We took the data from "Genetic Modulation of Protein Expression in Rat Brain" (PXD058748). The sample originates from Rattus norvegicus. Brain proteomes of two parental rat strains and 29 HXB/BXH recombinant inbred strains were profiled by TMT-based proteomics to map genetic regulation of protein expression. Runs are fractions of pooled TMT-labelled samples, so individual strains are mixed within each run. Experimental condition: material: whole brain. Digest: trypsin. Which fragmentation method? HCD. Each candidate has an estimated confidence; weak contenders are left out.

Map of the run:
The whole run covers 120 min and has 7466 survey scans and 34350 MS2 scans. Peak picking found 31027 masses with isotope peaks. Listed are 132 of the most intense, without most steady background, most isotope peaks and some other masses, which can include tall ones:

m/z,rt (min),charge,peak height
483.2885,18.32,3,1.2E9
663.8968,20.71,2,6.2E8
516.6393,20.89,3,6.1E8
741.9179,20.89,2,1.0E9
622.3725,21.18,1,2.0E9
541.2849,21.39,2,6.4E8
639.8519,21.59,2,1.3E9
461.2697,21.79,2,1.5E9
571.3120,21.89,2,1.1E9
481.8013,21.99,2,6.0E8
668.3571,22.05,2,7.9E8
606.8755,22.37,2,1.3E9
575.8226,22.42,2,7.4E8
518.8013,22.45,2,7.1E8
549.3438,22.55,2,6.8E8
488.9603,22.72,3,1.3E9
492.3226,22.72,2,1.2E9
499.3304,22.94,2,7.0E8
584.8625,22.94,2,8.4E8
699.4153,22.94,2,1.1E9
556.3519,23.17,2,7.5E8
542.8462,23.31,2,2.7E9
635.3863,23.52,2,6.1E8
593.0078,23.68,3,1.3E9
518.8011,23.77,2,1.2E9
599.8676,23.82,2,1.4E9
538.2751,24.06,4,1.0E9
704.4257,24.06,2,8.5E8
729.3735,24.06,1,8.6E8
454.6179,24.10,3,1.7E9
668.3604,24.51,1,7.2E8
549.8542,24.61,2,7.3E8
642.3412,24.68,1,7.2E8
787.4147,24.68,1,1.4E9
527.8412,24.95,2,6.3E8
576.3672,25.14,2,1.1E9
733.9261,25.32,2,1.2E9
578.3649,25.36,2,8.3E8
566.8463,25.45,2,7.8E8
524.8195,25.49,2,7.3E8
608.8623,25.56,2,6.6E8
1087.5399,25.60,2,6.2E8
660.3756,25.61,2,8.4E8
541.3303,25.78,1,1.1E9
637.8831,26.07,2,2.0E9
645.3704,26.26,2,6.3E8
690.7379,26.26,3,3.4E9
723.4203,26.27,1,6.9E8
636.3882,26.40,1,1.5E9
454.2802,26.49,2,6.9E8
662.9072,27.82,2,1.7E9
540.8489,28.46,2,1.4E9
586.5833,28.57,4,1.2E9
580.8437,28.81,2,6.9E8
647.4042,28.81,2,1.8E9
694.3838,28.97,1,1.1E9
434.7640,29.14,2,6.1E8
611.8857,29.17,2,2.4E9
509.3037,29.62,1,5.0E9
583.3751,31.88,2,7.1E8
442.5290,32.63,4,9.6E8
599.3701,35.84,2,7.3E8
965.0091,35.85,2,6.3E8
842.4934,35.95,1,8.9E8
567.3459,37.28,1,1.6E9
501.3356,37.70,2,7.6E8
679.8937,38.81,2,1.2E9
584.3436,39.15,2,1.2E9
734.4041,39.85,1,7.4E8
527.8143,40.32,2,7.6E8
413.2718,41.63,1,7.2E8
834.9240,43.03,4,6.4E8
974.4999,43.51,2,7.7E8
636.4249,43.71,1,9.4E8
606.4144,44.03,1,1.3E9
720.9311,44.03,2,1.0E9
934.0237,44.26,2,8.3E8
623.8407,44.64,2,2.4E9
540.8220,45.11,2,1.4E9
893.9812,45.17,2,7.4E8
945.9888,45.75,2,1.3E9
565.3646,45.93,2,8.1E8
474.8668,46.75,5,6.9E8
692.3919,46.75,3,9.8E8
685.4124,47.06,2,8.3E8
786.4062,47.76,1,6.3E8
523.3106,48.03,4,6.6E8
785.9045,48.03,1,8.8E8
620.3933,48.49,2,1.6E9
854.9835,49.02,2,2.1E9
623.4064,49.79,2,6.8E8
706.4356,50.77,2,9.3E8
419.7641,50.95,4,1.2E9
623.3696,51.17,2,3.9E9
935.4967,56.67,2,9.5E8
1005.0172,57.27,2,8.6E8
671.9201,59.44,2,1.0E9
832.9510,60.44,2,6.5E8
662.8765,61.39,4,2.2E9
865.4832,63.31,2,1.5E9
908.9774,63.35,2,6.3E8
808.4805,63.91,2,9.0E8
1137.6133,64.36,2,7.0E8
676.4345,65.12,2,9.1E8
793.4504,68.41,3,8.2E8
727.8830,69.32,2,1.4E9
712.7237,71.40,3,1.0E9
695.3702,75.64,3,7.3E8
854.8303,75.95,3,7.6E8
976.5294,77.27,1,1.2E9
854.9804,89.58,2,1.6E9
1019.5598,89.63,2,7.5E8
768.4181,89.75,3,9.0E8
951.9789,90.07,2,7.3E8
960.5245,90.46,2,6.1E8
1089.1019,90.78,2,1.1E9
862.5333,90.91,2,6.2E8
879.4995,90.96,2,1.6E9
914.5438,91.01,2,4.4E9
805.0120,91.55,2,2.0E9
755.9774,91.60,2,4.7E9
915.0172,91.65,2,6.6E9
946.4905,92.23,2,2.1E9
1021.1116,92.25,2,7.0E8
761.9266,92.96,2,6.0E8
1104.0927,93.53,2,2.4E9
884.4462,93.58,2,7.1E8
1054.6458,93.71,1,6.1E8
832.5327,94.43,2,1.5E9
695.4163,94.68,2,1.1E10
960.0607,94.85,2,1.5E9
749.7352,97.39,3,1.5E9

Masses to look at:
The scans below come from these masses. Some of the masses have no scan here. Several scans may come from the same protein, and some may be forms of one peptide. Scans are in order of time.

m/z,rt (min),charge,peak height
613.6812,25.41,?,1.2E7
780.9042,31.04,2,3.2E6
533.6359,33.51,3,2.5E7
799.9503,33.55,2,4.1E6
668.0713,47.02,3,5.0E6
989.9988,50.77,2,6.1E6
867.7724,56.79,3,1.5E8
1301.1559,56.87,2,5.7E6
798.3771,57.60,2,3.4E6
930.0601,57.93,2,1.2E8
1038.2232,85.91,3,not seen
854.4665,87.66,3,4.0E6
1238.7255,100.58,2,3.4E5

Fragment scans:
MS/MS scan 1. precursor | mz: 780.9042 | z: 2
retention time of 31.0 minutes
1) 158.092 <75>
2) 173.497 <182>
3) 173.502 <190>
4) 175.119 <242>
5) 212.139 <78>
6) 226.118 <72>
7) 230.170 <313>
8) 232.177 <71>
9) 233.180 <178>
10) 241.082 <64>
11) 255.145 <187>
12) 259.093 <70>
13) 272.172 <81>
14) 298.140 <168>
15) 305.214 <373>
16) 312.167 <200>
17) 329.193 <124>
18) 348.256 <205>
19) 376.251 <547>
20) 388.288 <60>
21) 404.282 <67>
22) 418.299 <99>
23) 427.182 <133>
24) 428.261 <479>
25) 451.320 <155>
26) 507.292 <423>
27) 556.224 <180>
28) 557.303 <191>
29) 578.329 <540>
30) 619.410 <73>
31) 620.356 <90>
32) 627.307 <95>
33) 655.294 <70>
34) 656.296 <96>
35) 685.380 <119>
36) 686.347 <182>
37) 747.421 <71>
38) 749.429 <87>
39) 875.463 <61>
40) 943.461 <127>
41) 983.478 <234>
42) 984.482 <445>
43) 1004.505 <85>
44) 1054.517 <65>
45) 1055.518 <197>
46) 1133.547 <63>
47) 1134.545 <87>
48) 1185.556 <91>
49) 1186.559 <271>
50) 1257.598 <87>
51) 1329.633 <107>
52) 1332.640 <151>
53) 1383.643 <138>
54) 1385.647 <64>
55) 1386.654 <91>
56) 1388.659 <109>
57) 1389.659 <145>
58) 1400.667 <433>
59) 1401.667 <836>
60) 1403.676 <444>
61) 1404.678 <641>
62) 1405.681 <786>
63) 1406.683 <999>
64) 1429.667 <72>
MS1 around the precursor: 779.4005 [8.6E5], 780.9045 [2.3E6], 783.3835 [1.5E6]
Proposed peptide: (tmtpro)-AMAPAEEEVGPR - 0.99
Ion assignments:
158.092: y1-NH3
175.119: y1
255.145: y2-NH3
272.172: y2
298.140: int. PAE
305.214: cleaved tag
312.167: y3-NH3
329.193: y3
348.256: a1
376.251: b1
427.182: int. PAEE
428.261: y4
507.292: b2
556.224: int. PAEEE
557.303: y5
578.329: b3
655.294: int. PAEEEV
686.347: y6
875.463: b6
983.478: y9
1004.505: b7
1054.517: y10
1133.547: b8
1134.545: b8 isotope
1185.556: y11

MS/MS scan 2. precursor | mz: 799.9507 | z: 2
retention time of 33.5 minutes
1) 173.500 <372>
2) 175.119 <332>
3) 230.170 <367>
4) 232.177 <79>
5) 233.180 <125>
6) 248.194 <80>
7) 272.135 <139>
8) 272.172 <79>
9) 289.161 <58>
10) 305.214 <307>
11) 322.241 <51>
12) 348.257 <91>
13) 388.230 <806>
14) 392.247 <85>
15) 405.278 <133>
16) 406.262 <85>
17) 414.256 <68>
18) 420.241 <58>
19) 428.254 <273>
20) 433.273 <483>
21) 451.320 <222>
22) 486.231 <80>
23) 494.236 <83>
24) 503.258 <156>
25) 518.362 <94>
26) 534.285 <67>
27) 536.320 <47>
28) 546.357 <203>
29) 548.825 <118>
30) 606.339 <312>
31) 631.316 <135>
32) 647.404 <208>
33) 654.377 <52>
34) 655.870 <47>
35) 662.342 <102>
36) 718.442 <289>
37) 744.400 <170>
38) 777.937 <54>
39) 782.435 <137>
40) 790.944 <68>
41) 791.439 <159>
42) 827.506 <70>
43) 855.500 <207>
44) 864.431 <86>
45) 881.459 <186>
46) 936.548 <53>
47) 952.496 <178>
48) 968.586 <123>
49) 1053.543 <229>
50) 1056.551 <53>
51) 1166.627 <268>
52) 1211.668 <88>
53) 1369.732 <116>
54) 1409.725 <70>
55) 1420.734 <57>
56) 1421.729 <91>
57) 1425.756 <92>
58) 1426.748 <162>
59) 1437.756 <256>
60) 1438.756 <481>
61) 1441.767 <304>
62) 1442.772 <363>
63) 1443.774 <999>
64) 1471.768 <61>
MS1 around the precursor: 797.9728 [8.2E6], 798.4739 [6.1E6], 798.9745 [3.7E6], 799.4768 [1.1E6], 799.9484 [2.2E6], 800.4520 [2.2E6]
Proposed peptide: (tmtpro)-QLTAHLQDVNR - 0.99
Ion assignments:
175.119: y1
272.135: y2-NH3
289.161: y2
305.214: cleaved tag
388.230: y3
405.278: a1
428.254: b5++
433.273: b1
486.231: y4-NH3
494.236: int. HLQD
503.258: y4
518.362: a2
546.357: b2
548.825: b7++
606.339: b8++
631.316: y5
647.404: b3
655.870: b9++
718.442: b4
744.400: y6
790.944: precursor-H2O++
791.439: precursor-NH3++
827.506: a5
855.500: b5
864.431: y7-NH3
881.459: y7
952.496: y8
968.586: b6
1053.543: y9
1166.627: y10
1211.668: b8

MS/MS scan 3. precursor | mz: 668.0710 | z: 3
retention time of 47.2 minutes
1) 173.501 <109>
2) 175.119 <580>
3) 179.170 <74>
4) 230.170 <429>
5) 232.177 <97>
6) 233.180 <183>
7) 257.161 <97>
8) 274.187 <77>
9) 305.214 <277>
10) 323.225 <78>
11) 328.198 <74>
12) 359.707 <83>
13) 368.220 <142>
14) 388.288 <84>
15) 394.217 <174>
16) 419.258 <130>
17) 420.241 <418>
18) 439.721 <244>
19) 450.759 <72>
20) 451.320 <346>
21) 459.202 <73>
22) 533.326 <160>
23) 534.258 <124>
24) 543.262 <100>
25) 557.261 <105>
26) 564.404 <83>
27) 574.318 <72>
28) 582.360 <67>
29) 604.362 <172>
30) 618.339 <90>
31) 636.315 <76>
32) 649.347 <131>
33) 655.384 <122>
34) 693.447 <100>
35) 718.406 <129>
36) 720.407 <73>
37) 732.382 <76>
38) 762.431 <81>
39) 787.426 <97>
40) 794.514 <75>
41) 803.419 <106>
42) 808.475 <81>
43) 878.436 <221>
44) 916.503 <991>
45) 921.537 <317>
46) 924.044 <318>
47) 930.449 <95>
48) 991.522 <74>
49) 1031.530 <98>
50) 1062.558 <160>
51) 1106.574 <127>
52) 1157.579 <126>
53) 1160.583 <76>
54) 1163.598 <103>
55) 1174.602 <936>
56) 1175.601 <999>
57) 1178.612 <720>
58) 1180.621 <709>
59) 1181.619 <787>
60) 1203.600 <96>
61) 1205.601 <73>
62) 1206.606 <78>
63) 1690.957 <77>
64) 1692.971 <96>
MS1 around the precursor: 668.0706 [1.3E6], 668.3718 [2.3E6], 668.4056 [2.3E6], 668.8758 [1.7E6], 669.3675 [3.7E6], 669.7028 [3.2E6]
Proposed peptide: (tmtpro)-NTEIK(tmtpro)DELK(tmtpro) - 0.90
Ion assignments:
305.214: cleaved tag
419.258: b1
451.320: y1
564.404: y2
649.347: b3
655.384: b6++
693.447: y3
762.431: b4
808.475: y4

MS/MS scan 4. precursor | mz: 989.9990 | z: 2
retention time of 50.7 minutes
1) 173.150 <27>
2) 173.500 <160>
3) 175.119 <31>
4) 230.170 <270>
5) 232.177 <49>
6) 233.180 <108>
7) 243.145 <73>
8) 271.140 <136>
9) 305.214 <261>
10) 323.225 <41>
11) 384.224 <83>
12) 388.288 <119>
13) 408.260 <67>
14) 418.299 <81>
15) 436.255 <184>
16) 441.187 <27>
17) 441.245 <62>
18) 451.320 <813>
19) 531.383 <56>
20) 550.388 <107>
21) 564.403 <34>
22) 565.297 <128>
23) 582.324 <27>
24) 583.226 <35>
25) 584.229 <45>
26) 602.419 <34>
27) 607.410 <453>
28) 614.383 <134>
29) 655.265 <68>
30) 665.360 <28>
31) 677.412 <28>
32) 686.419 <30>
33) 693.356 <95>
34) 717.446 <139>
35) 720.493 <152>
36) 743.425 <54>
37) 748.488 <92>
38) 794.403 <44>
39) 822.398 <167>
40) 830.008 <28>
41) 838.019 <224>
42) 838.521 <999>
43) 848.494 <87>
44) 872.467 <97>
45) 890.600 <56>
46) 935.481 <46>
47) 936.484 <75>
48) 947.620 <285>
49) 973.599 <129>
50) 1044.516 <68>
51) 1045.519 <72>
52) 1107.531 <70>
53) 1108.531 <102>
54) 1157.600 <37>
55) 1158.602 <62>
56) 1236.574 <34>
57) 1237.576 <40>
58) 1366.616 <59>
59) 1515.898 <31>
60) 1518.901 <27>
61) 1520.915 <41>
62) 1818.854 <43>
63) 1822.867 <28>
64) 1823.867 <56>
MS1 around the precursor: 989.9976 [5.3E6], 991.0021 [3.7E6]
Proposed peptide: (tmtpro)-MEQELGDEEYK(tmtpro) - 0.99
Ion assignments:
305.214: cleaved tag
408.260: a1
436.255: b1
451.320: y1
565.297: b2
614.383: y2
665.360: a3
693.356: b3
743.425: y3
794.403: a4
822.398: b4
872.467: y4
935.481: b5
1044.516: y6
1045.519: y6 isotope
1107.531: b7
1157.600: y7
1236.574: b8
1237.576: b8 isotope

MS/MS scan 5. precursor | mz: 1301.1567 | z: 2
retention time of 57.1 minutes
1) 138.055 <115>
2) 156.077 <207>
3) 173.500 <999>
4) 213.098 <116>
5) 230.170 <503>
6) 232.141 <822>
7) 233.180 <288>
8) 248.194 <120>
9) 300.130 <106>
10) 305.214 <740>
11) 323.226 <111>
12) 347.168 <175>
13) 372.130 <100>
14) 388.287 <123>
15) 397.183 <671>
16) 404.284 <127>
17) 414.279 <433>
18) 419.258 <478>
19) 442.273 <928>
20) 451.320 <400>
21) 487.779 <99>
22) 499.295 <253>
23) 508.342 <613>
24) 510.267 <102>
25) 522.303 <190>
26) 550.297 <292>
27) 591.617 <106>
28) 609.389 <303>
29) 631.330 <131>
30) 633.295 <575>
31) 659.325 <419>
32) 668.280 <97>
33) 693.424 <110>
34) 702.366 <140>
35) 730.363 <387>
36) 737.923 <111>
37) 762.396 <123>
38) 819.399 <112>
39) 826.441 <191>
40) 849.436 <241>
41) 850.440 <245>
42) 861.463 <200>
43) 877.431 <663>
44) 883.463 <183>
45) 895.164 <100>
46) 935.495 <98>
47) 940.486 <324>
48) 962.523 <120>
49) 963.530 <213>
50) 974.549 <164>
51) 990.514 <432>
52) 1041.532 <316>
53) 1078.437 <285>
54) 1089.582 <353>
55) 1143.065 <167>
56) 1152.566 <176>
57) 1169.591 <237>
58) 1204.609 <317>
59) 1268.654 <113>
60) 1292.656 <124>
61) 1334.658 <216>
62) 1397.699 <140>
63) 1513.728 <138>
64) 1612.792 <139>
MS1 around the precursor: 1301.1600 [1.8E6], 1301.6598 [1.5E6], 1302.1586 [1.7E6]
Proposed peptide: (tmtpro)-HGC(cam)AFLVDEVQTGGGC(cam)TGK(tmtpro) - 0.99
Ion assignments:
305.214: cleaved tag
414.279: a1
442.273: b1
451.320: y1
499.295: b2
508.342: y2
609.389: y3
631.330: a3
659.325: b3
702.366: a4
730.363: b4
826.441: y5
849.436: a5
850.440: a5 isotope
877.431: b5
883.463: y6
940.486: y7
962.523: a6
990.514: b6
1041.532: y8
1089.582: b7
1152.566: y9-NH3
1169.591: y9
1204.609: b8
1268.654: y10
1397.699: y11

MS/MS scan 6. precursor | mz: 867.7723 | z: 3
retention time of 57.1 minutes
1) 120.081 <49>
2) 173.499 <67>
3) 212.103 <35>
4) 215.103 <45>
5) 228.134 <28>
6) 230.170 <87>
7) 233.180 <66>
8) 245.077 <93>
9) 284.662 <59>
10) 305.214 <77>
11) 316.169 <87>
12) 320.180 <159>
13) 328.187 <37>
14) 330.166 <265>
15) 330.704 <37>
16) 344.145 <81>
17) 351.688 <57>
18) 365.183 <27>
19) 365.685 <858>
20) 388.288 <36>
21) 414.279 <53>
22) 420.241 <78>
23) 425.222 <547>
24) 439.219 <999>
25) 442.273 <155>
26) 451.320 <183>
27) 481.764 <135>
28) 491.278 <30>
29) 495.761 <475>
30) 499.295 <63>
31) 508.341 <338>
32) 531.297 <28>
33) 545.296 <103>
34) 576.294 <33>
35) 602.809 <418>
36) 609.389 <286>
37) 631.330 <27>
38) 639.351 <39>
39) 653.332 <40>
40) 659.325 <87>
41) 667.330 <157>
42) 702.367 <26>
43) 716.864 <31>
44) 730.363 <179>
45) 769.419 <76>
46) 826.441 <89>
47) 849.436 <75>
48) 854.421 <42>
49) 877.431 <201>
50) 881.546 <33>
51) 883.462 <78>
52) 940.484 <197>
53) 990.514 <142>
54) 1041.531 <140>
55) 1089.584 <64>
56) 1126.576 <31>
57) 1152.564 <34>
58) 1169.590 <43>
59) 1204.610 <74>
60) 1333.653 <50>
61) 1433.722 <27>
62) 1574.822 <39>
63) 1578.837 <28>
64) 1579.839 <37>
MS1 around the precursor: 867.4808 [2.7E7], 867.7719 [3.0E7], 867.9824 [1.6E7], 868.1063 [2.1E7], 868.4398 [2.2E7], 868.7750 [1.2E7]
The same neutral mass as scan 5, at another charge and at about the same time. Shared peaks include that scan's y1, y2, y3, y5, y6, y7, y8 and y9.
Proposed peptide: (tmtpro)-HGC(cam)AFLVDEVQTGGGC(cam)TGK(tmtpro) - 0.99
Ion assignments:
120.081: imm. F
215.103: int. VD
228.134: int. VQ
245.077: int. DE
305.214: cleaved tag
328.187: int. LVD
330.166: b3++
344.145: int. VDE
365.685: b4++
414.279: a1
439.219: b5++
442.273: b1
451.320: y1
495.761: b6++
499.295: b2
508.341: y2
545.296: b7++
576.294: y9-H2O++
602.809: b8++
609.389: y3
631.330: a3
659.325: b3
667.330: b9++
702.367: a4
716.864: b10++
730.363: b4
769.419: y4
826.441: y5
849.436: a5
877.431: b5
883.462: y6
940.484: y7
990.514: b6
1041.531: y8
1089.584: b7
1152.564: y9-NH3
1169.590: y9
1204.610: b8
1333.653: b9

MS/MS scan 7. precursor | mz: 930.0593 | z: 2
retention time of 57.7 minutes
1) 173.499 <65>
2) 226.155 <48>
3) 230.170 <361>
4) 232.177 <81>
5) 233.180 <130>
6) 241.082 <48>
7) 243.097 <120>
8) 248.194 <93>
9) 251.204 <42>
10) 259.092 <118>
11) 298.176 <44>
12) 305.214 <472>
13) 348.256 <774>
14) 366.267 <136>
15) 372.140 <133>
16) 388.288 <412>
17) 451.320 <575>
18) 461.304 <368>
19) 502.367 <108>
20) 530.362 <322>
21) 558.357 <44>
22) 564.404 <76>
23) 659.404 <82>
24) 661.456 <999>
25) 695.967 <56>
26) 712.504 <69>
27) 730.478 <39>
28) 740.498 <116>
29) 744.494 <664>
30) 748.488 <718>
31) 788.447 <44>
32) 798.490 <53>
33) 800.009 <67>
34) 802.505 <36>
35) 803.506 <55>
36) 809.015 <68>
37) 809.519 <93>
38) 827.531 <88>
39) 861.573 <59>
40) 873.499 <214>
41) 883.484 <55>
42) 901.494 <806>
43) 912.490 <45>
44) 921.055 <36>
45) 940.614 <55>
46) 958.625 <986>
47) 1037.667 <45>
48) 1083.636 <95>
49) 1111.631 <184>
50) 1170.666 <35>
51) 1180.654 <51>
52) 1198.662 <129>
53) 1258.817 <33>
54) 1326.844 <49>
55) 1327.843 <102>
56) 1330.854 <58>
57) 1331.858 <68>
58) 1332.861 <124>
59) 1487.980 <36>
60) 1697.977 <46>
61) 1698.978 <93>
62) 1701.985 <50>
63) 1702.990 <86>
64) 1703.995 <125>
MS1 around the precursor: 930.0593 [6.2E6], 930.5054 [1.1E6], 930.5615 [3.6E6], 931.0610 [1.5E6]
Proposed peptide: (ac)-AEEPK(tmtpro)PISPLK(tmtpro) - 0.99
Ion assignments:
241.082: int. EE-H2O
243.097: b2
259.092: int. EE
298.176: int. PIS
305.214: cleaved tag
372.140: b3
451.320: y1
502.367: int. PK(tmtpro)-CO
530.362: int. PK(tmtpro)
564.404: y2
659.404: int. EPK(tmtpro)
661.456: y3
695.967: y7++
730.478: y4-H2O
740.498: int. PK(tmtpro)PI
744.494: y8++
748.488: y4
788.447: int. EEPK(tmtpro)
800.009: y9-H2O++
809.015: y9++
809.519: y9++ isotope
827.531: int. PK(tmtpro)PIS
861.573: y5
873.499: a5
883.484: b5-H2O
901.494: b5
921.055: precursor-H2O++
940.614: y6-H2O
958.625: y6
1083.636: a7
1111.631: b7
1170.666: a8
1180.654: b8-H2O
1198.662: b8
1487.980: y8

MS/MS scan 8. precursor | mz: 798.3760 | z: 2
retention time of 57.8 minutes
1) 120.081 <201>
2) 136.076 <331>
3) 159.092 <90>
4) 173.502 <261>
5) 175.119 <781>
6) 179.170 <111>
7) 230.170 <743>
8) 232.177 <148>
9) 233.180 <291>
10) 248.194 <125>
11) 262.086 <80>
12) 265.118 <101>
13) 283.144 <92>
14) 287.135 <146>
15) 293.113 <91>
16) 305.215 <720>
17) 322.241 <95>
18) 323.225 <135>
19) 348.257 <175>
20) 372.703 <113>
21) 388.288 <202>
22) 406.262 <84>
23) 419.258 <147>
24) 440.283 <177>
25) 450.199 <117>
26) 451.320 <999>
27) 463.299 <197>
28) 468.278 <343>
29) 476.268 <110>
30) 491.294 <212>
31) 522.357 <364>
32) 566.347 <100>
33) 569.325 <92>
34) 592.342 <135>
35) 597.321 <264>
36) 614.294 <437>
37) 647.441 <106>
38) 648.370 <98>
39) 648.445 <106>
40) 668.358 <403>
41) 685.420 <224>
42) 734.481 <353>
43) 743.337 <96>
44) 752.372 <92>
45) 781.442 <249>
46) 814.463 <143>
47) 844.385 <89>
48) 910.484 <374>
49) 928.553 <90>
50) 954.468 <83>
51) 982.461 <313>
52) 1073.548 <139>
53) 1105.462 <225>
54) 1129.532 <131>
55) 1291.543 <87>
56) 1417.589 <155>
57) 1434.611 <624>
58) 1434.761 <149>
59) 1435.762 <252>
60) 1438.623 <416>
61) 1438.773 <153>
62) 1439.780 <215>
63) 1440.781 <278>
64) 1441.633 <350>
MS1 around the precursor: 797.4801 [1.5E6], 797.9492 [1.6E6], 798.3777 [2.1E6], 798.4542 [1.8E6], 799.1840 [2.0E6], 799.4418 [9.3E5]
Proposed peptide: (tmtpro)-WTC(cam)TEFYER - 0.99
Ion assignments:
120.081: imm. F
136.076: imm. Y
159.092: imm. W
175.119: y1
287.135: y2-NH3
305.215: cleaved tag
450.199: y3-NH3
463.299: a1
491.294: b1
592.342: b2
614.294: y4
743.337: y5
752.372: b3
844.385: y6
954.468: a5
982.461: b5
1105.462: y8
1129.532: b6

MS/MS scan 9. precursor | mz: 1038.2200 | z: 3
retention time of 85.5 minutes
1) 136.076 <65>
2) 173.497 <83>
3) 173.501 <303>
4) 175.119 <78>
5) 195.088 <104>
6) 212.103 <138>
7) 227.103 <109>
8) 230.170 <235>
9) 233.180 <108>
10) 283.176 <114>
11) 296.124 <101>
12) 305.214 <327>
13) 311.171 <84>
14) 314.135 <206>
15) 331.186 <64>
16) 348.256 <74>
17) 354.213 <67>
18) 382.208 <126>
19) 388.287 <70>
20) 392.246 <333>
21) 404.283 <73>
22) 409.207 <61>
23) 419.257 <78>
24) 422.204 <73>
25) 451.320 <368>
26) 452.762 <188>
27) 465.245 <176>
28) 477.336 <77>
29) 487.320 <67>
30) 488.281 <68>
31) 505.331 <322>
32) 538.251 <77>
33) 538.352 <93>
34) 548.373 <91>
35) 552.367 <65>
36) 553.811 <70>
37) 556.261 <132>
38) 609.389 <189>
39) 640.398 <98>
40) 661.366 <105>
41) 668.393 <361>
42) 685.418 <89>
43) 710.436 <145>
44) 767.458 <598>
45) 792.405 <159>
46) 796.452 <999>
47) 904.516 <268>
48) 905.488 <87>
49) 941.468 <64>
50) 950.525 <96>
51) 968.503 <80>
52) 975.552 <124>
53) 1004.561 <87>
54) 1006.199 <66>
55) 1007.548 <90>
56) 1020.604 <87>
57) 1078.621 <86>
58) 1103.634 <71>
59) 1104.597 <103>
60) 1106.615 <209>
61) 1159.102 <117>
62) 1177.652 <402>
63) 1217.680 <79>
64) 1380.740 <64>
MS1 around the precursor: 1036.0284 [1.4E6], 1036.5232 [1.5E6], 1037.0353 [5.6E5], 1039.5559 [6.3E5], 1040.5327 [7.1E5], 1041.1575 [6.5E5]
Proposed peptide: (tmtpro)-SLYQPGGVAPESLEYIEAHGTGTK(tmtpro) - 0.99
Ion assignments:
136.076: imm. Y
195.088: int. HG
212.103: int. PGG
227.103: int. PE
296.124: int. PES-H2O
305.214: cleaved tag
311.171: int. PGGV
314.135: int. PES
382.208: int. PGGVA
392.246: b1
451.320: y1
452.762: y6++
477.336: a2
487.320: b2-H2O
488.281: y7++
505.331: b2
552.367: y2
556.261: int. PESLE
609.389: y3
640.398: a3
668.393: b3
710.436: y4
767.458: y5
796.452: b4
904.516: y6
950.525: b6
968.503: y15++
975.552: y7
1007.548: b7
1078.621: a8
1104.597: y8
1106.615: b8
1159.102: y20++
1177.652: b9
1217.680: y9
1380.740: y10

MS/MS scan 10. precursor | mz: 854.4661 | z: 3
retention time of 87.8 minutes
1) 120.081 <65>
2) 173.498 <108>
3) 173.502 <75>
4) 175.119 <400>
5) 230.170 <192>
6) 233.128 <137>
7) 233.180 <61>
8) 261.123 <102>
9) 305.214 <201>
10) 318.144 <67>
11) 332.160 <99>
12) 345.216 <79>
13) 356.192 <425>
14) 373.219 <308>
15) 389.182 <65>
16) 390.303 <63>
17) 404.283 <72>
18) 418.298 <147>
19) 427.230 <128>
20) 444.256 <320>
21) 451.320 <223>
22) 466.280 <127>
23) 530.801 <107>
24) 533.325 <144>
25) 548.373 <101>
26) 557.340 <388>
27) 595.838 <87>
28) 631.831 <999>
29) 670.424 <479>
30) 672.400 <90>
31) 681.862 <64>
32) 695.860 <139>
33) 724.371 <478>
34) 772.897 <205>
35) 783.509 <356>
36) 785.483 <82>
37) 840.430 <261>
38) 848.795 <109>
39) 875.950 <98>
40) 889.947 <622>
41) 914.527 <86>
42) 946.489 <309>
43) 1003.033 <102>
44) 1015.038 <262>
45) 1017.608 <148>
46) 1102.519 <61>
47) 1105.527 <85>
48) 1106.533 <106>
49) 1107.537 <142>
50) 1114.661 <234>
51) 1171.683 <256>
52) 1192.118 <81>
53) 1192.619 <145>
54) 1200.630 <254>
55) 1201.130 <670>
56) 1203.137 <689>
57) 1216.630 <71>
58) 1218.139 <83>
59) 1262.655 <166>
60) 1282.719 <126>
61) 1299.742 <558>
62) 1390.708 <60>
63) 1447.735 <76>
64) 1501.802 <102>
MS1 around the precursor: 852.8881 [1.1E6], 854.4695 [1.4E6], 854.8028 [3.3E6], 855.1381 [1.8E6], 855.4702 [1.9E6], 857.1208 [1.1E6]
Proposed peptide: (tmtpro)-IDRIEESDQGPYAIILAPTR - 0.99
Ion assignments:
175.119: y1
233.128: int. PY-CO
261.123: int. PY
305.214: cleaved tag
318.144: int. GPY
332.160: int. PYA
345.216: b3++
356.192: y3-NH3
373.219: y3
389.182: int. GPYA
390.303: a1
418.298: b1
427.230: y4-NH3
444.256: y4
466.280: b5++
530.801: b6++
533.325: b2
557.340: y5
631.831: b8++
670.424: y6
672.400: b3-NH3
695.860: b9++
724.371: b10++
772.897: b11++
783.509: y7
785.483: b4-NH3
848.795: precursor-NH3+++
889.947: b13++
914.527: b5-NH3
946.489: b14++
1003.033: b15++
1015.038: y18++
1017.608: y9
1114.661: y10
1171.683: y11
1262.655: b8
1282.719: y12-NH3
1299.742: y12
1390.708: b9
1447.735: b10
1501.802: y14

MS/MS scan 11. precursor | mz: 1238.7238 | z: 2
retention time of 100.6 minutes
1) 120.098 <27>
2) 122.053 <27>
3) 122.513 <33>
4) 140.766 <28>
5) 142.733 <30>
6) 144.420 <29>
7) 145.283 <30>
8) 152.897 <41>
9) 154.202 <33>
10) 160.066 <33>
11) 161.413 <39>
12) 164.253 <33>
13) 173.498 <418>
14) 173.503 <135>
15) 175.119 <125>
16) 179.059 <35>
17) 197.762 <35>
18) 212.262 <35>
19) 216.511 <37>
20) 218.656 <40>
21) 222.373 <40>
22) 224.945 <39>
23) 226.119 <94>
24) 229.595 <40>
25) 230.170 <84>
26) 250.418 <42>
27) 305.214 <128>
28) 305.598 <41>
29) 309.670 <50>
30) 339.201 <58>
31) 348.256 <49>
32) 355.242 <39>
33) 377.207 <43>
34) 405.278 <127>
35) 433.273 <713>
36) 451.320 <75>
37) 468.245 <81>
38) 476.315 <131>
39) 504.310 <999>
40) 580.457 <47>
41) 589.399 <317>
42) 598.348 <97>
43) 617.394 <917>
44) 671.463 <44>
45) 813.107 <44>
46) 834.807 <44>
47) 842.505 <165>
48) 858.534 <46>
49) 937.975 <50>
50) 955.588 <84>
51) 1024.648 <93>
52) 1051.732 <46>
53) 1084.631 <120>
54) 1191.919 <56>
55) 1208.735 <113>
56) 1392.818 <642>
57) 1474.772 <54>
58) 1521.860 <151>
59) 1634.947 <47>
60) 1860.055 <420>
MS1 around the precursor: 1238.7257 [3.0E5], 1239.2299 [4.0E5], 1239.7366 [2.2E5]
Proposed peptide: (tmtpro)-QALPQLEPSPSPSALLALLAR - 0.90
Ion assignments:
175.119: y1
226.119: int. PQ
305.214: cleaved tag
339.201: int. LPQ
405.278: a1
433.273: b1
468.245: int. PQLE
476.315: a2
504.310: b2
589.399: a3
617.394: b3
842.505: b5
955.588: b6
1024.648: y10
1084.631: b7
1208.735: y12
1392.818: y14
1521.860: y15
1634.947: y16
1860.055: y18

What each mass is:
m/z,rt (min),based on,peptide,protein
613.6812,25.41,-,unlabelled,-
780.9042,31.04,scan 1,(tmtpro)-AMAPAEEEVGPR,Camsap3
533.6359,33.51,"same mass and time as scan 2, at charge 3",(tmtpro)-QLTAHLQDVNR,Dctn1
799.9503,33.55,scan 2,(tmtpro)-QLTAHLQDVNR,Dctn1
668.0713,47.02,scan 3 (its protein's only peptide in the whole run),(tmtpro)-NTEIK(tmtpro)DELK(tmtpro),C17h5orf24 (rests on one peptide)
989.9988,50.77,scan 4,(tmtpro)-MEQELGDEEYK(tmtpro),Smcr8
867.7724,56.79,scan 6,(tmtpro)-HGC(cam)AFLVDEVQTGGGC(cam)TGK(tmtpro),Abat
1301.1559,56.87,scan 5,(tmtpro)-HGC(cam)AFLVDEVQTGGGC(cam)TGK(tmtpro),Abat
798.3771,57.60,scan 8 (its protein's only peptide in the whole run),(tmtpro)-WTC(cam)TEFYER,Tsc22d1 (rests on one peptide)
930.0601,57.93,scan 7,(ac)-AEEPK(tmtpro)PISPLK(tmtpro),Slc25a20
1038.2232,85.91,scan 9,(tmtpro)-SLYQPGGVAPESLEYIEAHGTGTK(tmtpro),Fasn
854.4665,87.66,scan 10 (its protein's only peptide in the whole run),(tmtpro)-IDRIEESDQGPYAIILAPTR,Ddx23 (rests on one peptide)
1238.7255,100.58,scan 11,(tmtpro)-QALPQLEPSPSPSALLALLAR,Camsap3

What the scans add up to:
- Scans 1 and 11: 2 peptides of Calmodulin regulated spectrin-associated protein family, member 3 (Camsap3, A0A8I6AHT4). These scans cover residues 90-110 and 994-1005 of its 1281 residues.